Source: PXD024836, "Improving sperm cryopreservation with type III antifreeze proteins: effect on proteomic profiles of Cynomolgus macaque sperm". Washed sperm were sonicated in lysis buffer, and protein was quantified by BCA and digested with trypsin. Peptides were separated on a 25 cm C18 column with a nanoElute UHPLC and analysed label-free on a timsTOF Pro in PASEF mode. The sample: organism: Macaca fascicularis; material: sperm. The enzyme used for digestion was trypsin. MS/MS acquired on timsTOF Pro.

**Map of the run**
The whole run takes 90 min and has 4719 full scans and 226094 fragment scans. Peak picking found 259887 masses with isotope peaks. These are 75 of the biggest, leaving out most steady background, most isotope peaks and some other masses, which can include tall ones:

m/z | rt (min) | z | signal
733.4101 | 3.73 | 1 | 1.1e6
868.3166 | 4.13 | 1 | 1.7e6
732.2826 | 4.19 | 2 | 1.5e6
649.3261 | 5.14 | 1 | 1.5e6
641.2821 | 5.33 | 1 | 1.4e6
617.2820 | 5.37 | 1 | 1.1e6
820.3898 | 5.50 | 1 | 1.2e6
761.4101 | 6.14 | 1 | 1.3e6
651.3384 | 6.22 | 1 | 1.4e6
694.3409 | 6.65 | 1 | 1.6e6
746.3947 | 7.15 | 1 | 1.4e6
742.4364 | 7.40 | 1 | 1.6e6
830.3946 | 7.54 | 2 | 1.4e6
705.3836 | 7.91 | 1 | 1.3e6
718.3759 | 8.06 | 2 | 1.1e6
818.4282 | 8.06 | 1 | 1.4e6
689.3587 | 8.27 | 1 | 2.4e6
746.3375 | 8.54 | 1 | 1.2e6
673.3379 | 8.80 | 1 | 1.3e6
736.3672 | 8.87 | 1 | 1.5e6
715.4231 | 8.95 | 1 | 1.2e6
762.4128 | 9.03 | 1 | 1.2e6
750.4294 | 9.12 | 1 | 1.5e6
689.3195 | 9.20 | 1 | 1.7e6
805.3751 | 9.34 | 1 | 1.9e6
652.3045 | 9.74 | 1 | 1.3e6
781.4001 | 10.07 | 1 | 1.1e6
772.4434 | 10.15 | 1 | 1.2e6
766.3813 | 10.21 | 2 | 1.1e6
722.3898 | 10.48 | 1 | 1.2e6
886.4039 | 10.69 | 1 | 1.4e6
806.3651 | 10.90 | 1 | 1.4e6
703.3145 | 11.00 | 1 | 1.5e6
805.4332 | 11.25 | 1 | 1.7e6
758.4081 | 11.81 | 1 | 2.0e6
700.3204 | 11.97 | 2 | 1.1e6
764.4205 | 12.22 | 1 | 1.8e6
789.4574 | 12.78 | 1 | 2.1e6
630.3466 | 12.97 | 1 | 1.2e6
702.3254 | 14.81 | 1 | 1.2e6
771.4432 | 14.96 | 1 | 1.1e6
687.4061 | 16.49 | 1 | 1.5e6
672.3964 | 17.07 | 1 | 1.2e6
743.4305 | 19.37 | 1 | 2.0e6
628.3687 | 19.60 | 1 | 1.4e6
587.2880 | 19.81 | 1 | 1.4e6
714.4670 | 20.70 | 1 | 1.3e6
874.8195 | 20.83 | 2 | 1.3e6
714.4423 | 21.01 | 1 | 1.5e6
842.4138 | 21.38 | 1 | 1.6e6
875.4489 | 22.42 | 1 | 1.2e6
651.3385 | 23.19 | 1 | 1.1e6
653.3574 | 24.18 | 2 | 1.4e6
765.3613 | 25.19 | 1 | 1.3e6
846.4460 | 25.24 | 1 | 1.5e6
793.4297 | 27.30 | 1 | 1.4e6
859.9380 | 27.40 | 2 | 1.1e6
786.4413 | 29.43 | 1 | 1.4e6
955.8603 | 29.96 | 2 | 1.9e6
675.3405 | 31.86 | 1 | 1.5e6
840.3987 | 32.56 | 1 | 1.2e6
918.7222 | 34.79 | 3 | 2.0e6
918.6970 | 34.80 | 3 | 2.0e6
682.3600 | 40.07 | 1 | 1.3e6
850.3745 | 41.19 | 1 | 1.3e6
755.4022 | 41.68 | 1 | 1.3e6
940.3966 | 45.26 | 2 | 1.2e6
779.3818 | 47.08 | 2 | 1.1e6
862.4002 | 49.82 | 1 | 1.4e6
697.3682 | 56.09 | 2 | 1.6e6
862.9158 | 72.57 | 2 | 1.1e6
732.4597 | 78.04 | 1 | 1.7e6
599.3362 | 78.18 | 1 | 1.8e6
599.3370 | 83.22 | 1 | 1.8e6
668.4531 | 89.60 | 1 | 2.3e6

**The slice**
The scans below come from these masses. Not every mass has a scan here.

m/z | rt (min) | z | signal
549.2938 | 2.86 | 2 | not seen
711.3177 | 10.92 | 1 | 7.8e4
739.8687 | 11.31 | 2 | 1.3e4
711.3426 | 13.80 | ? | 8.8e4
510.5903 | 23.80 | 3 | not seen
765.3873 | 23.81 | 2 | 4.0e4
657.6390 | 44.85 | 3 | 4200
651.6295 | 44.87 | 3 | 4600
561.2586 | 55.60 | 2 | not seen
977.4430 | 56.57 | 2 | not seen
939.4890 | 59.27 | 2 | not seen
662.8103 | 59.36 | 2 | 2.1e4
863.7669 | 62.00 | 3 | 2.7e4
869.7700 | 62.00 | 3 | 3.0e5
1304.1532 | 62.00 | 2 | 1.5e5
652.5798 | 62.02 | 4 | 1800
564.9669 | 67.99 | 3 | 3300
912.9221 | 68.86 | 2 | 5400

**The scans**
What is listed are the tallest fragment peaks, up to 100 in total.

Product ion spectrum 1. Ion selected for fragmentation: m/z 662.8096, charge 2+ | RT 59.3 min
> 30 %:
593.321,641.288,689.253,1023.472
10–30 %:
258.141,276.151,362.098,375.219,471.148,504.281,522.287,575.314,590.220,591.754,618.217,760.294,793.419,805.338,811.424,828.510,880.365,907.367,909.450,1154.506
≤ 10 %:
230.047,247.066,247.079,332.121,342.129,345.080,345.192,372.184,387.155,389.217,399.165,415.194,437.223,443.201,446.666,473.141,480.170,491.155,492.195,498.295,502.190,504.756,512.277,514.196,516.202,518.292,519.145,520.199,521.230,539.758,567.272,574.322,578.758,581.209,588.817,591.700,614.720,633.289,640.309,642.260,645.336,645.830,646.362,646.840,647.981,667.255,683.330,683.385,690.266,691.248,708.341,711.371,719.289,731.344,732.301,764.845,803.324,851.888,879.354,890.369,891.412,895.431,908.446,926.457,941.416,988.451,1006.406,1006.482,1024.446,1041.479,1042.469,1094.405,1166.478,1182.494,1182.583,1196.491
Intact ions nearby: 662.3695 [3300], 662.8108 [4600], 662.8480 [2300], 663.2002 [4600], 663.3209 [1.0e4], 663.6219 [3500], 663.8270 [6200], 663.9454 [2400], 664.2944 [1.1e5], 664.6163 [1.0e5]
Call: AVMD[Dehydrated]DFAAFVEK
Assignment confidence: 0.60
Runners-up: AVMDD[Dehydrated]FAAFVEK, 0.25; something unlisted, 0.15
Too few site-determining ions to place the modification firmly.
Fragment annotation, assuming the first:
* 593.32 = y5
* 1023.47 = y9
* 1154.51 = y10
* 793.42 = y7-H2O
* 504.28 = y4-H2O
* 375.22 = y3
* 575.31 = y5-H2O
* 276.15 = y2
* 522.29 = y4
* 811.42 = y7
* 258.14 = y2-H2O
* 732.30 = b7
* 491.16 = int(MD[Dehydrated]DF)
* 926.46 = y8
* 389.22 = int(AAFV)
* 908.45 = y8-H2O
* 399.17 = b4
* 803.32 = b8
* 514.20 = b5

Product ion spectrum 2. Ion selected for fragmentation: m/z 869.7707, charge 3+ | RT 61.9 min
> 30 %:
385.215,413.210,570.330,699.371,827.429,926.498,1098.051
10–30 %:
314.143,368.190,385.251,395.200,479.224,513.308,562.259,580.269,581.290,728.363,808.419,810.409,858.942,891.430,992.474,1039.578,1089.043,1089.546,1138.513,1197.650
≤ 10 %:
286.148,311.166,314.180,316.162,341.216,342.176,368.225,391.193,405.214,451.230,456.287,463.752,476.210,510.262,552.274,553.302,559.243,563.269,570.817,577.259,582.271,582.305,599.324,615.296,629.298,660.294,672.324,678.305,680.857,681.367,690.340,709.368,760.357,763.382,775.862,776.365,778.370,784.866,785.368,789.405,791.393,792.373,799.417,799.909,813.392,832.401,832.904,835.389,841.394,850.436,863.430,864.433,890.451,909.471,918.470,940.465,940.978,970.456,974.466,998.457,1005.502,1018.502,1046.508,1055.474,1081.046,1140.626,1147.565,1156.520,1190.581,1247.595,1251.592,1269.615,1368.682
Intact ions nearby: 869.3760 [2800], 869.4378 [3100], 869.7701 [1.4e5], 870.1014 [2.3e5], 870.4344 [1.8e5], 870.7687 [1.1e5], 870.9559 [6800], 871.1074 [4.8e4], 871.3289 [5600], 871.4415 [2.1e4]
Call: AGGAGVPAFYTPTGYGTLVQEGGAPIR
Assignment confidence: 0.99
Runners-up: n/a
Fragment annotation:
* 827.43 = y8
* 413.21 = b6
* 570.33 = y6
* 926.50 = y9
* 699.37 = y7
* 385.22 = a6
* 1098.05 = y21^2
* 385.25 = y3
* 891.43 = b10
* 1089.55 = y21-H2O^2 iso1
* 808.42 = y16^2
* 580.27 = int(PAFYT)
* 992.47 = b11
* 513.31 = y5
* 728.36 = b9
* 314.14 = b5
* 1039.58 = y10
* 1089.04 = y21-H2O^2
* 1197.65 = y12
* 858.94 = y17^2
* 810.41 = y8-NH3
* 395.20 = b6-H2O
* 479.22 = int(PAFY)
* 456.29 = y4
* 1140.63 = y11
* 463.75 = y9^2
* 799.91 = y16-NH3^2
* 577.26 = int(PTGYGT)
* 316.16 = int(PAF)
* 1247.60 = b14
* 799.42 = y16-H2O^2
* 368.23 = y3-NH3
* 553.30 = y6-NH3
* 286.15 = a5
* 405.21 = y8-H2O^2
* 510.26 = b7
* 909.47 = y9-NH3
* 570.82 = y11^2
* 476.21 = int(PTGYG)
* 974.47 = b11-H2O
* 680.86 = y13^2
* 850.44 = y17-NH3^2
* 341.22 = int(LVQ)
* 599.32 = y12^2
* 681.37 = y7-H2O
* 709.37 = y14^2
* 1190.58 = b13
* 940.47 = y18^2
* 863.43 = a10

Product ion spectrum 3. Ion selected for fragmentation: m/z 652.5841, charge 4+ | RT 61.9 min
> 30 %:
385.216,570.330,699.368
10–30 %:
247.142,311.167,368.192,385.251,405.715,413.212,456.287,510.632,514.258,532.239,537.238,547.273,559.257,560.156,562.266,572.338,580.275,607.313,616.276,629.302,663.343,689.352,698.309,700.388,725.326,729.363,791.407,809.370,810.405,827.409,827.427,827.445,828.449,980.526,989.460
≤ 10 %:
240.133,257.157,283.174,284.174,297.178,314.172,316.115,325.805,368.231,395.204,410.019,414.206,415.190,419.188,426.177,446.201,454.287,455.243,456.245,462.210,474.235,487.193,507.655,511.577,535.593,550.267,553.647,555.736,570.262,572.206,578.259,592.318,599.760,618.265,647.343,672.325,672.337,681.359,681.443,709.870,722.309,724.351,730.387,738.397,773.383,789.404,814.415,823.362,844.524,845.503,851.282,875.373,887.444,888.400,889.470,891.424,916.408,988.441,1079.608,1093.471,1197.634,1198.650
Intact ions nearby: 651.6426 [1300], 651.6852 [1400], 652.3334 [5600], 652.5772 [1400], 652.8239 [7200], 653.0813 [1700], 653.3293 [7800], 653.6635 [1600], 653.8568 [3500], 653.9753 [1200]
Same neutral mass as scan 2, at another charge and at about the same time. Recurring here: scan 2's b6, b10, y3, y4, y6, y7, y8 and y12.
Call: AGGAGVPAFYTPTGYGTLVQEGGAPIR
Assignment confidence: 0.90
Runners-up: n/a
Fragment annotation:
* 570.33 = y6
* 699.37 = y7
* 385.22 = a6
* 456.29 = y4
* 385.25 = y3
* 413.21 = b6
* 827.43 = y8
* 810.41 = y8-NH3
* 891.42 = b10
* 681.36 = y7-H2O
* 257.16 = y5^2
* 419.19 = int(PTGY)
* 368.23 = y3-NH3
* 455.24 = y9-NH3^2
* 1197.63 = y12
* 672.34 = y13-NH3^2
* 395.20 = b6-H2O

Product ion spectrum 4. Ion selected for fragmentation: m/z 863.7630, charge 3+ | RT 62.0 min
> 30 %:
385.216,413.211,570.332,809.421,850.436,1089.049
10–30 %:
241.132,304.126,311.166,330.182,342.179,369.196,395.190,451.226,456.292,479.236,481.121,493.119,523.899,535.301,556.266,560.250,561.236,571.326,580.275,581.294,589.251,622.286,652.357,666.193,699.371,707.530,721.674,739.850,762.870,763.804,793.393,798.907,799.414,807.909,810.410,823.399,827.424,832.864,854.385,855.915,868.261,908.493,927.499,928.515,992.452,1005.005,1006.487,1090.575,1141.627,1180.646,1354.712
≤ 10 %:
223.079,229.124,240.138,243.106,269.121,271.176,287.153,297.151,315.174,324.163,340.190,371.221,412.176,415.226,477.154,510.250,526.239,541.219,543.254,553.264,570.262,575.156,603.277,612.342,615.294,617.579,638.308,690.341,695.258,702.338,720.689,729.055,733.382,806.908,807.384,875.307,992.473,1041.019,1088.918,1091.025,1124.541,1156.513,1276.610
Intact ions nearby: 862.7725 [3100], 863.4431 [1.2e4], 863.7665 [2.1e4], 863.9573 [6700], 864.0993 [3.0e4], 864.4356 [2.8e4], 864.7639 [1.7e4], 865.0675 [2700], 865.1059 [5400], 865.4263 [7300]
Call: AGGAGVPAFYTPT[Dehydrated]GYGTLVQEGGAPIR
Assignment confidence: 0.25
Runners-up: AGGAGVPAFYTPTGYGT[Dehydrated]LVQEGGAPIR, 0.10; something unlisted, 0.65
Too few site-determining ions to place the modification firmly.
Fragment annotation, assuming the first:
* 1089.05 = y21^2
* 413.21 = b6
* 385.22 = a6
* 570.33 = y6
* 809.42 = y8-H2O
* 580.28 = int(PAFYT)
* 827.42 = y8
* 799.41 = y16^2
* 304.13 = int(T[Dehydrated]GY)
* 699.37 = y7
* 456.29 = y4
* 1005.01 = y19^2
* 908.49 = y9-H2O
* 810.41 = y8-NH3
* 581.29 = b8
* 271.18 = y2-NH3
* 243.11 = int(GGAG)
* 992.47 = b11

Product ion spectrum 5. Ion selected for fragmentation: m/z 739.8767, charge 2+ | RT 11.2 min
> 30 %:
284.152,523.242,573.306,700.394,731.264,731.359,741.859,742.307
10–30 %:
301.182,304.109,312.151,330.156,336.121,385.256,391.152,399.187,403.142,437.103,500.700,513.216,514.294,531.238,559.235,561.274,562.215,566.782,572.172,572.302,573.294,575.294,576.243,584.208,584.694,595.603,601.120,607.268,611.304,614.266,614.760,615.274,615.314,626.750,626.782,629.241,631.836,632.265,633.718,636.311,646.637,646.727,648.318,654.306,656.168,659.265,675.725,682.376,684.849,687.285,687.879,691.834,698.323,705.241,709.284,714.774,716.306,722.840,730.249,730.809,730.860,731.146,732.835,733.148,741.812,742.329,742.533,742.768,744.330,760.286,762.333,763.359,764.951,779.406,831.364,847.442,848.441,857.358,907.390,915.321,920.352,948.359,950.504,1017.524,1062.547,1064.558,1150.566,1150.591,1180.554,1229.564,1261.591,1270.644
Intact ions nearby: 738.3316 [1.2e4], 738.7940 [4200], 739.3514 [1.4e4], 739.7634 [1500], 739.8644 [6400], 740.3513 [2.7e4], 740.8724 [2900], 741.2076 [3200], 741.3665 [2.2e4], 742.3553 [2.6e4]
Call: ESISNTFKPSSPGK
Assignment confidence: 0.90
Runners-up: n/a
Fragment annotation:
* 731.36 = precursor-NH3^2
* 700.39 = y7
* 730.86 = precursor-H2O^2
* 762.33 = b7-NH3
* 566.78 = y11-NH3^2
* 312.15 = b3-H2O
* 575.29 = y11^2
* 301.18 = y3
* 631.84 = y12^2
* 531.24 = b5
* 1062.55 = y10
* 572.30 = y6
* 399.19 = b4-H2O

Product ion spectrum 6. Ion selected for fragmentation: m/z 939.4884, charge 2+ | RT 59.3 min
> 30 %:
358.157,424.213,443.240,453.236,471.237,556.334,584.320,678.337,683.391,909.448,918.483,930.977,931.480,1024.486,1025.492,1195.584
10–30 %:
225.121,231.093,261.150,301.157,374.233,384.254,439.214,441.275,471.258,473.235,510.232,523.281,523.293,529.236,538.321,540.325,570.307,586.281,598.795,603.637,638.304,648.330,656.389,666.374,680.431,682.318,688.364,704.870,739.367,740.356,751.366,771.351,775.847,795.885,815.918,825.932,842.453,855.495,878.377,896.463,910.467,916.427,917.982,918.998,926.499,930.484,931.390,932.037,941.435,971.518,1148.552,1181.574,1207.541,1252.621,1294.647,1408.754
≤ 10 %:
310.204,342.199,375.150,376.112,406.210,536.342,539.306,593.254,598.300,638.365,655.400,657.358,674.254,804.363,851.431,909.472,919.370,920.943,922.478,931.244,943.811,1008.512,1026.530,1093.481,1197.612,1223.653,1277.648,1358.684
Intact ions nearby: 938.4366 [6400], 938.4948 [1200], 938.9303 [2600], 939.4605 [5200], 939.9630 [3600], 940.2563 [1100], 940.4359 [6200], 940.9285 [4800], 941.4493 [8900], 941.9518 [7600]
Call: LEDLIVK[Carbamyl]DGLTDVYNK
Assignment confidence: 0.90
Runners-up: n/a
Fragment annotation:
* 471.24 = b4
* 584.32 = b5
* 424.21 = y3
* 683.39 = b6
* 358.16 = b3
* 930.98 = precursor-NH3^2
* 453.24 = b4-H2O
* 1195.58 = y10
* 678.34 = b12^2
* 1024.49 = y9
* 570.31 = b10^2
* 739.37 = y6
* 638.30 = y5
* 1294.65 = y11
* 930.48 = precursor-H2O^2
* 523.29 = y4
* 384.25 = int(IVK[Carbamyl])
* 225.12 = b2-H2O
* 261.15 = y2
* 1026.53 = b9
* 598.30 = y10^2
* 655.40 = a6
* 909.47 = y8
* 342.20 = int(DLI)
* 1008.51 = b9-H2O
* 1277.65 = y11-NH3
* 1223.65 = b11-NH3

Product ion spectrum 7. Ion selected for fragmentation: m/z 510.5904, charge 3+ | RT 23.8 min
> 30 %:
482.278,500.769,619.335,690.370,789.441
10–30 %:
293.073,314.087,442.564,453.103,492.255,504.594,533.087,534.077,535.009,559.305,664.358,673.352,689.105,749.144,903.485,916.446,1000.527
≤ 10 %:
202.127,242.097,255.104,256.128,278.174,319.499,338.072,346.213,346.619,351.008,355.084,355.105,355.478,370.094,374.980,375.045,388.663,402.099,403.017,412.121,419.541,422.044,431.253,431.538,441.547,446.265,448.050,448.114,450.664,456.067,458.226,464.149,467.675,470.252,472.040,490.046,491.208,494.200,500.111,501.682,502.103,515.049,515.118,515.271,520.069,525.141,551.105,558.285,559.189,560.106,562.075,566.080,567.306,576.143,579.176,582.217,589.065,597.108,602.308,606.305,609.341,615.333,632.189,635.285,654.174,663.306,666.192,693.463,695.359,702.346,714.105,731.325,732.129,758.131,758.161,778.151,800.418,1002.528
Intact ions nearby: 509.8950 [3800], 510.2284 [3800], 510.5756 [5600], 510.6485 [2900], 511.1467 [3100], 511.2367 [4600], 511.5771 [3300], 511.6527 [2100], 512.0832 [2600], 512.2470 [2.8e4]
Call: DSVLDPNVAHHLGR
Assignment confidence: 0.99
Runners-up: n/a
Fragment annotation:
* 500.77 = y9^2
* 619.34 = y5
* 482.28 = y4
* 789.44 = y7
* 690.37 = y6
* 903.49 = y8
* 1000.53 = y9
* 664.36 = y12^2
* 673.35 = y6-NH3
* 492.26 = y9-NH3^2
* 504.59 = precursor-H2O^3
* 602.31 = y5-NH3
* 606.31 = y11-NH3^2
* 558.29 = y10^2

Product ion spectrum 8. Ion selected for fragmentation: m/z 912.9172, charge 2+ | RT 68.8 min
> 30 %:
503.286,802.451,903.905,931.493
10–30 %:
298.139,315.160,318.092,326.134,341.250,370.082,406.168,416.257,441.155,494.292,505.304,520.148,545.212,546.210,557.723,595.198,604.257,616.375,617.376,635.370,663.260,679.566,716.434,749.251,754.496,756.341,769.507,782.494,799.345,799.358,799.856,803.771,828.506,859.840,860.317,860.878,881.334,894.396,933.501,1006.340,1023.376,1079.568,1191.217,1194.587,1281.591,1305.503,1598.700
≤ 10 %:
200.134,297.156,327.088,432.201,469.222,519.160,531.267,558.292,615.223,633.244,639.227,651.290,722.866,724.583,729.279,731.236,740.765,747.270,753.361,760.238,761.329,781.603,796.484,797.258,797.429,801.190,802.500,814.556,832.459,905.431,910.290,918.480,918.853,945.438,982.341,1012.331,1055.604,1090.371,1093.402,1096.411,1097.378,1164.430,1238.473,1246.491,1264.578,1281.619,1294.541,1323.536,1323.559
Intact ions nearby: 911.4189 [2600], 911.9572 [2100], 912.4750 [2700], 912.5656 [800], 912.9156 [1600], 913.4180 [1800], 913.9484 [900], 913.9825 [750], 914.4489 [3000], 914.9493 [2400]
Call: NISDDSDFEWLSQLR
Assignment confidence: 0.99
Runners-up: n/a
Fragment annotation:
* 503.29 = y4
* 802.45 = y6
* 931.49 = y7
* 903.91 = precursor-H2O^2
* 799.86 = y13^2 iso1
* 616.38 = y5
* 1023.38 = b9
* 416.26 = y3
* 799.36 = y13^2
* 315.16 = b3
* 318.09 = int(SDD)
* 1006.34 = b9-NH3
* 1305.50 = b11-NH3
* 298.14 = b3-NH3
* 545.21 = b5
* 747.27 = b7
* 615.22 = b6-NH3
* 297.16 = b3-H2O
* 531.27 = y8-NH3^2
* 200.13 = a2

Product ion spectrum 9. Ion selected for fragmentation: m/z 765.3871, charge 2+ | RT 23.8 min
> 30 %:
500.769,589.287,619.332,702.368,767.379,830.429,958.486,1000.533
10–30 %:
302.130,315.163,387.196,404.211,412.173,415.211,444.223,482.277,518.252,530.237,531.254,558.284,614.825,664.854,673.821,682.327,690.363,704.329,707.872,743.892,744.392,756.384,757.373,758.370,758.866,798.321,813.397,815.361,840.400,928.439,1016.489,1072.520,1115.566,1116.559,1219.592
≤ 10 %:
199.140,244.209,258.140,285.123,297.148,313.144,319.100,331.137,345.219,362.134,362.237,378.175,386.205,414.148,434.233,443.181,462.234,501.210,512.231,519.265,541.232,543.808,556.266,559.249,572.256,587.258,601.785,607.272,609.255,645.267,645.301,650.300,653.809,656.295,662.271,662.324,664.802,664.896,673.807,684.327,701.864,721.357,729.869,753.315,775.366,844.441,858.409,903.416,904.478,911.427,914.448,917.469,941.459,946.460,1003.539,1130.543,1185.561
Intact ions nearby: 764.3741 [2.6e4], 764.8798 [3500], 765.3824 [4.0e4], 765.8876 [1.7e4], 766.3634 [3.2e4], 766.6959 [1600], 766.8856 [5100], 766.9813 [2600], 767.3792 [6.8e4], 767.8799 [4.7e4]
The same neutral mass as scan 7, in a different charge state and at about the same time. Recurring here: that scan's y4, y5, y6, y9, y9^2 and y10^2.
Call: DSVLDPNVAHHLGR
Assignment confidence: 0.99
Runners-up: n/a
Fragment annotation:
* 500.77 = y9^2
* 1000.53 = y9
* 619.33 = y5
* 690.36 = y6
* 302.13 = b3
* 482.28 = y4
* 756.38 = precursor-H2O^2
* 530.24 = b5
* 1115.57 = y10
* 614.83 = y11^2
* 558.28 = y10^2
* 840.40 = b8
* 707.87 = y13^2
* 415.21 = b4
* 911.43 = b9
* 1185.56 = b11
* 512.23 = b5-H2O
* 345.22 = y3

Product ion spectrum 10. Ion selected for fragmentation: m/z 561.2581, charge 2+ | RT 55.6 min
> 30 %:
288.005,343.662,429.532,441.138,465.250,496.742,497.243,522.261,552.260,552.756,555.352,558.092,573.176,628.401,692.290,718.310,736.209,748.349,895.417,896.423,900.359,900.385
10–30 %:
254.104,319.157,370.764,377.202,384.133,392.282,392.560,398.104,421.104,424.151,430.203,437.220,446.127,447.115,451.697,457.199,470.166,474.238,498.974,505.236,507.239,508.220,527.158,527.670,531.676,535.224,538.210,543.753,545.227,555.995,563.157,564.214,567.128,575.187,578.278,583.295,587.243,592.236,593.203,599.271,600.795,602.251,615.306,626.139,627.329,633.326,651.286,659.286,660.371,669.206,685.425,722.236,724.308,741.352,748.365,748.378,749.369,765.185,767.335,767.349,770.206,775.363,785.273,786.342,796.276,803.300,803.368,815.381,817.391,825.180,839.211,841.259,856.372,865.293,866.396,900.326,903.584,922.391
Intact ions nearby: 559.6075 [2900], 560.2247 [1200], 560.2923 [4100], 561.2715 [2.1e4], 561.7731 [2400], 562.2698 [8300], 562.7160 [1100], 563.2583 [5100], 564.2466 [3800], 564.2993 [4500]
Call: EPFDKWDGK
Assignment confidence: 0.99
Runners-up: n/a
Fragment annotation:
* 552.76 = precursor-NH3^2
* 552.26 = precursor-H2O^2
* 900.39 = b7-H2O
* 497.24 = y8^2 iso1
* 895.42 = y7
* 496.74 = y8^2
* 599.27 = b5-H2O
* 633.33 = y5
* 545.23 = int(DKWD)
* 505.24 = y4
* 319.16 = y3
* 786.34 = b6-NH3
* 430.20 = int(DKW)
* 748.37 = y6
* 803.37 = b6

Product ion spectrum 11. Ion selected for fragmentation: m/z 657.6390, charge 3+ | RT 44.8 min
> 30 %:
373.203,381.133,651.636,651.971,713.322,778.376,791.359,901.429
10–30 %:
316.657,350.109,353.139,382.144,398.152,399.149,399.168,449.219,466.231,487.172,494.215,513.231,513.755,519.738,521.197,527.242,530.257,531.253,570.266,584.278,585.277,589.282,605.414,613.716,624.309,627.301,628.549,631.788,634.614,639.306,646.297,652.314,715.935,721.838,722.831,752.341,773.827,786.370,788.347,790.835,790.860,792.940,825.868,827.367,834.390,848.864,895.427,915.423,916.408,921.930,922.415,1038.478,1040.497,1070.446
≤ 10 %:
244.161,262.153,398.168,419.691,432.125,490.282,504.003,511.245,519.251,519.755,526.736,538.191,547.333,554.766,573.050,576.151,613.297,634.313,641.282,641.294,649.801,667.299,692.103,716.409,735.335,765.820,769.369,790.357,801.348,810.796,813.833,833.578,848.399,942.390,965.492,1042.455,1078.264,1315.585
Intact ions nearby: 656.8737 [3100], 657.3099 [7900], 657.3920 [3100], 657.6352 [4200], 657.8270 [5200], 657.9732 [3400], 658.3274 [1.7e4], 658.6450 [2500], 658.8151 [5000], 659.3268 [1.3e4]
Call: QGTELQFEHLNWDPEK
Assignment confidence: 0.99
Runners-up: n/a
Fragment annotation:
* 651.97 = precursor-NH3^3
* 373.20 = y3
* 713.32 = y11-NH3^2
* 901.43 = y7
* 651.64 = precursor-H2O^3
* 778.38 = y12^2
* 791.36 = b13-NH3^2
* 639.31 = b6-H2O
* 721.84 = y11^2
* 834.39 = y13-NH3^2
* 527.24 = b9-NH3^2
* 399.15 = b4-NH3
* 921.93 = y15^2
* 790.86 = b13-H2O^2
* 788.35 = y6
* 1038.48 = y8
* 916.41 = b8-NH3
* 786.37 = b7-H2O
* 584.28 = y9^2
* 915.42 = b8-H2O
* 519.76 = y8^2
* 848.40 = b14^2
* 526.74 = b9-H2O^2
* 769.37 = y12-H2O^2
* 511.25 = b5-H2O
* 398.17 = b4-H2O

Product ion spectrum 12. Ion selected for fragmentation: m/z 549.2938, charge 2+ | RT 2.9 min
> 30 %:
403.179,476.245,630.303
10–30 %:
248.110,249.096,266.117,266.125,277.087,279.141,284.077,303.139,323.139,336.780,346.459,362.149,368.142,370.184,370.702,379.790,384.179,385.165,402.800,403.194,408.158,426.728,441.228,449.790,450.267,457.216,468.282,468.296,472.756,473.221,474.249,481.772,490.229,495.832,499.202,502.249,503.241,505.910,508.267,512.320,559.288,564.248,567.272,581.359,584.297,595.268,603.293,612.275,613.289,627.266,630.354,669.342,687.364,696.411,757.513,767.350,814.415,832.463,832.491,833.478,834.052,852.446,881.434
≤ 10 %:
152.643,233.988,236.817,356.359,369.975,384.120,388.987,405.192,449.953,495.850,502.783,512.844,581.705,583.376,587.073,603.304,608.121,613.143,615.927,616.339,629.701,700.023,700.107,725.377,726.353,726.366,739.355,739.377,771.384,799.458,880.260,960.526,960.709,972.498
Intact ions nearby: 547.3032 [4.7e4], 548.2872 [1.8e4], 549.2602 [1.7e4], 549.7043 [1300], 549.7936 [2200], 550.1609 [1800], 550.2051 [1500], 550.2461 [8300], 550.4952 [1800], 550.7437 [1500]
Call: HQHNIHLAK
Assignment confidence: 0.95
Runners-up: n/a
Fragment annotation:
* 630.30 = b5
* 476.25 = b8^2
* 403.18 = b3
* 767.35 = b6
* 266.13 = b2
* 249.10 = b2-NH3
* 385.17 = b3-H2O
* 384.18 = b6^2
* 613.29 = b5-NH3
* 248.11 = b2-H2O
* 468.30 = y4
* 832.49 = y7
* 960.53 = y8

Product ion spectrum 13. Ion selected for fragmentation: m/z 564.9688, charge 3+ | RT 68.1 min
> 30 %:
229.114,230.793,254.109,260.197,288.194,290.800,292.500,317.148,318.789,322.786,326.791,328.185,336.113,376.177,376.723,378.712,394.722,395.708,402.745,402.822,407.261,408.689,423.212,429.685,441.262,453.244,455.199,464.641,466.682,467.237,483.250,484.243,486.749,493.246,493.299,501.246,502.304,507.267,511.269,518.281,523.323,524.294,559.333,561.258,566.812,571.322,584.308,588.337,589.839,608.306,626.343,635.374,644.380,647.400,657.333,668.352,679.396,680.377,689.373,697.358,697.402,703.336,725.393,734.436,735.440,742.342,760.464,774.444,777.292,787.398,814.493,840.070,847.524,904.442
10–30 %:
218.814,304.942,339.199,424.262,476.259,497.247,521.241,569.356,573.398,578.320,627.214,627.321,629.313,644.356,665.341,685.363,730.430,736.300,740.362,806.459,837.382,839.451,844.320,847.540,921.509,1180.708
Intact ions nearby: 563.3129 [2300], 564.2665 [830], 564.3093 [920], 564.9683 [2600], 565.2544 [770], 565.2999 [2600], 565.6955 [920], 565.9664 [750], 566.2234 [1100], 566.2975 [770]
Call: SM[Oxidation]TILM[Oxidation]HIVVEFIK
Assignment confidence: 0.90
Runners-up: n/a
Fragment annotation:
* 734.44 = y6
* 407.26 = y3
* 847.52 = y7
* 679.40 = y11^2
* 260.20 = y2
* 635.37 = y5
* 647.40 = y11-CH4SO^2
* 1180.71 = y10-CH4SO
* 424.26 = y7^2

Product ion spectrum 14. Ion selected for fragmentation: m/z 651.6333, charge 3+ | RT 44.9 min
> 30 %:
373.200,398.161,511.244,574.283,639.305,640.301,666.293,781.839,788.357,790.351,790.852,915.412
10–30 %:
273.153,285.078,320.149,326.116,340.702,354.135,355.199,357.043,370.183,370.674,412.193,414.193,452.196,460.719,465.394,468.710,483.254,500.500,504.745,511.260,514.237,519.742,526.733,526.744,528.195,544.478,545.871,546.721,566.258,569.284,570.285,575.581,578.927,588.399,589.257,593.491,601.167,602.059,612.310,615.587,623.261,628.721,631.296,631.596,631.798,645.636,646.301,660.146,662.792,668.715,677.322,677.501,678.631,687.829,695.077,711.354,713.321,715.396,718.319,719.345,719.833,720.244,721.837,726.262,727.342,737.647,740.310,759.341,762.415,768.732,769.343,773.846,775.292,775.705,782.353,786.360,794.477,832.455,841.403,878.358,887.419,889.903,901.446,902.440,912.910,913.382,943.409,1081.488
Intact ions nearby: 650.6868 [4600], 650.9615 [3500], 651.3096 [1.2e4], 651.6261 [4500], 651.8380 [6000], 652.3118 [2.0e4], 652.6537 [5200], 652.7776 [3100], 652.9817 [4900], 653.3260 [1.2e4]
Call: QGT[Dehydrated]ELQFEHLNWDPEK
Assignment confidence: 0.45
Runners-up: QGTE[Dehydrated]LQFEHLNWDPEK, 0.25; QGTELQFE[Dehydrated]HLNWDPEK, 0.10; something unlisted, 0.20
Too few site-determining ions to place the modification firmly.
Fragment annotation, assuming the first:
* 790.85 = b13^2
* 640.30 = b11^2
* 373.20 = y3
* 788.36 = y6
* 398.16 = b4
* 915.41 = b8
* 511.24 = b5
* 574.28 = b10-H2O^2
* 639.31 = b6
* 781.84 = b13-H2O^2
* 631.80 = b11-NH3^2
* 782.35 = b13-NH3^2
* 355.20 = y3-H2O
* 631.30 = b11-H2O^2
* 786.36 = b7
* 887.42 = a8
* 912.91 = y15^2
* 519.74 = y8^2
* 769.34 = b7-NH3
* 526.74 = b9^2
* 901.45 = y7
* 721.84 = y11^2
* 483.25 = a5
* 645.64 = precursor-H2O^3
* 713.32 = y11-NH3^2

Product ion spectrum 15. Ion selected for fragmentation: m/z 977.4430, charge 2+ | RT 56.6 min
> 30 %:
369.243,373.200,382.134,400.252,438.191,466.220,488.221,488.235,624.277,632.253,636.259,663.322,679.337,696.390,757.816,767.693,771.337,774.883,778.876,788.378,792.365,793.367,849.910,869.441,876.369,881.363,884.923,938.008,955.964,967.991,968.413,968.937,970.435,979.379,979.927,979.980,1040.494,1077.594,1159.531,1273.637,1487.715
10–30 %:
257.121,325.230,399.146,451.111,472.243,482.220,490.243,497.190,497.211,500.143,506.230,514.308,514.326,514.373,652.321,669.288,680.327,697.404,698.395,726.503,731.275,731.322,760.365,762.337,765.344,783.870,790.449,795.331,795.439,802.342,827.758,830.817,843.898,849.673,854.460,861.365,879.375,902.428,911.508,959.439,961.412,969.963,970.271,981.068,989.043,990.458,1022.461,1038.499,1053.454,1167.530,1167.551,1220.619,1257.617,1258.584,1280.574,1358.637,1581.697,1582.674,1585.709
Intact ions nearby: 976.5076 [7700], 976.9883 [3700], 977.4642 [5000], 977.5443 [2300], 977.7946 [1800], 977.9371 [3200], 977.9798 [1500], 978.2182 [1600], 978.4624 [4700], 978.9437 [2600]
Call: [Gln->pyro-Glu]-QGTELQFEHLNWDPEK
Assignment confidence: 0.90
Runners-up: n/a
Fragment annotation:
* 968.94 = precursor-NH3^2
* 771.34 = y6-NH3
* 488.24 = y4
* 884.92 = y14-NH3^2
* 1581.70 = b13
* 1053.45 = b9
* 399.15 = b4
* 1167.55 = y9
* 1280.57 = b11
* 1038.50 = y8

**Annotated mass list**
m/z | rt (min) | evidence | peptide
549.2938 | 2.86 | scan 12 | HQHNIHLAK
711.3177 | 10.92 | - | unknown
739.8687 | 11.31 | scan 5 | ESISNTFKPSSPGK
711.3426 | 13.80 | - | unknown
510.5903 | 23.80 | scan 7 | DSVLDPNVAHHLGR
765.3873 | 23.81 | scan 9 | DSVLDPNVAHHLGR
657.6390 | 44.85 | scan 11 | QGTELQFEHLNWDPEK
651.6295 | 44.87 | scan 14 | QGT[Dehydrated]ELQFEHLNWDPEK (only a guess)
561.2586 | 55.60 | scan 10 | EPFDKWDGK
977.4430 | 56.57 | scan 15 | [Gln->pyro-Glu]-QGTELQFEHLNWDPEK
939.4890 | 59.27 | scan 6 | LEDLIVK[Carbamyl]DGLTDVYNK
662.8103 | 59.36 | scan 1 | AVMD[Dehydrated]DFAAFVEK (site uncertain)
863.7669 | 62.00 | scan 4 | AGGAGVPAFYTPT[Dehydrated]GYGTLVQEGGAPIR (only a guess)
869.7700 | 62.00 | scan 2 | AGGAGVPAFYTPTGYGTLVQEGGAPIR
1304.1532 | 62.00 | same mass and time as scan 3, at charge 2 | AGGAGVPAFYTPTGYGTLVQEGGAPIR
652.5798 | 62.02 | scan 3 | AGGAGVPAFYTPTGYGTLVQEGGAPIR
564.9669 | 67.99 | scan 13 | SM[Oxidation]TILM[Oxidation]HIVVEFIK
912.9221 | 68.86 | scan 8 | NISDDSDFEWLSQLR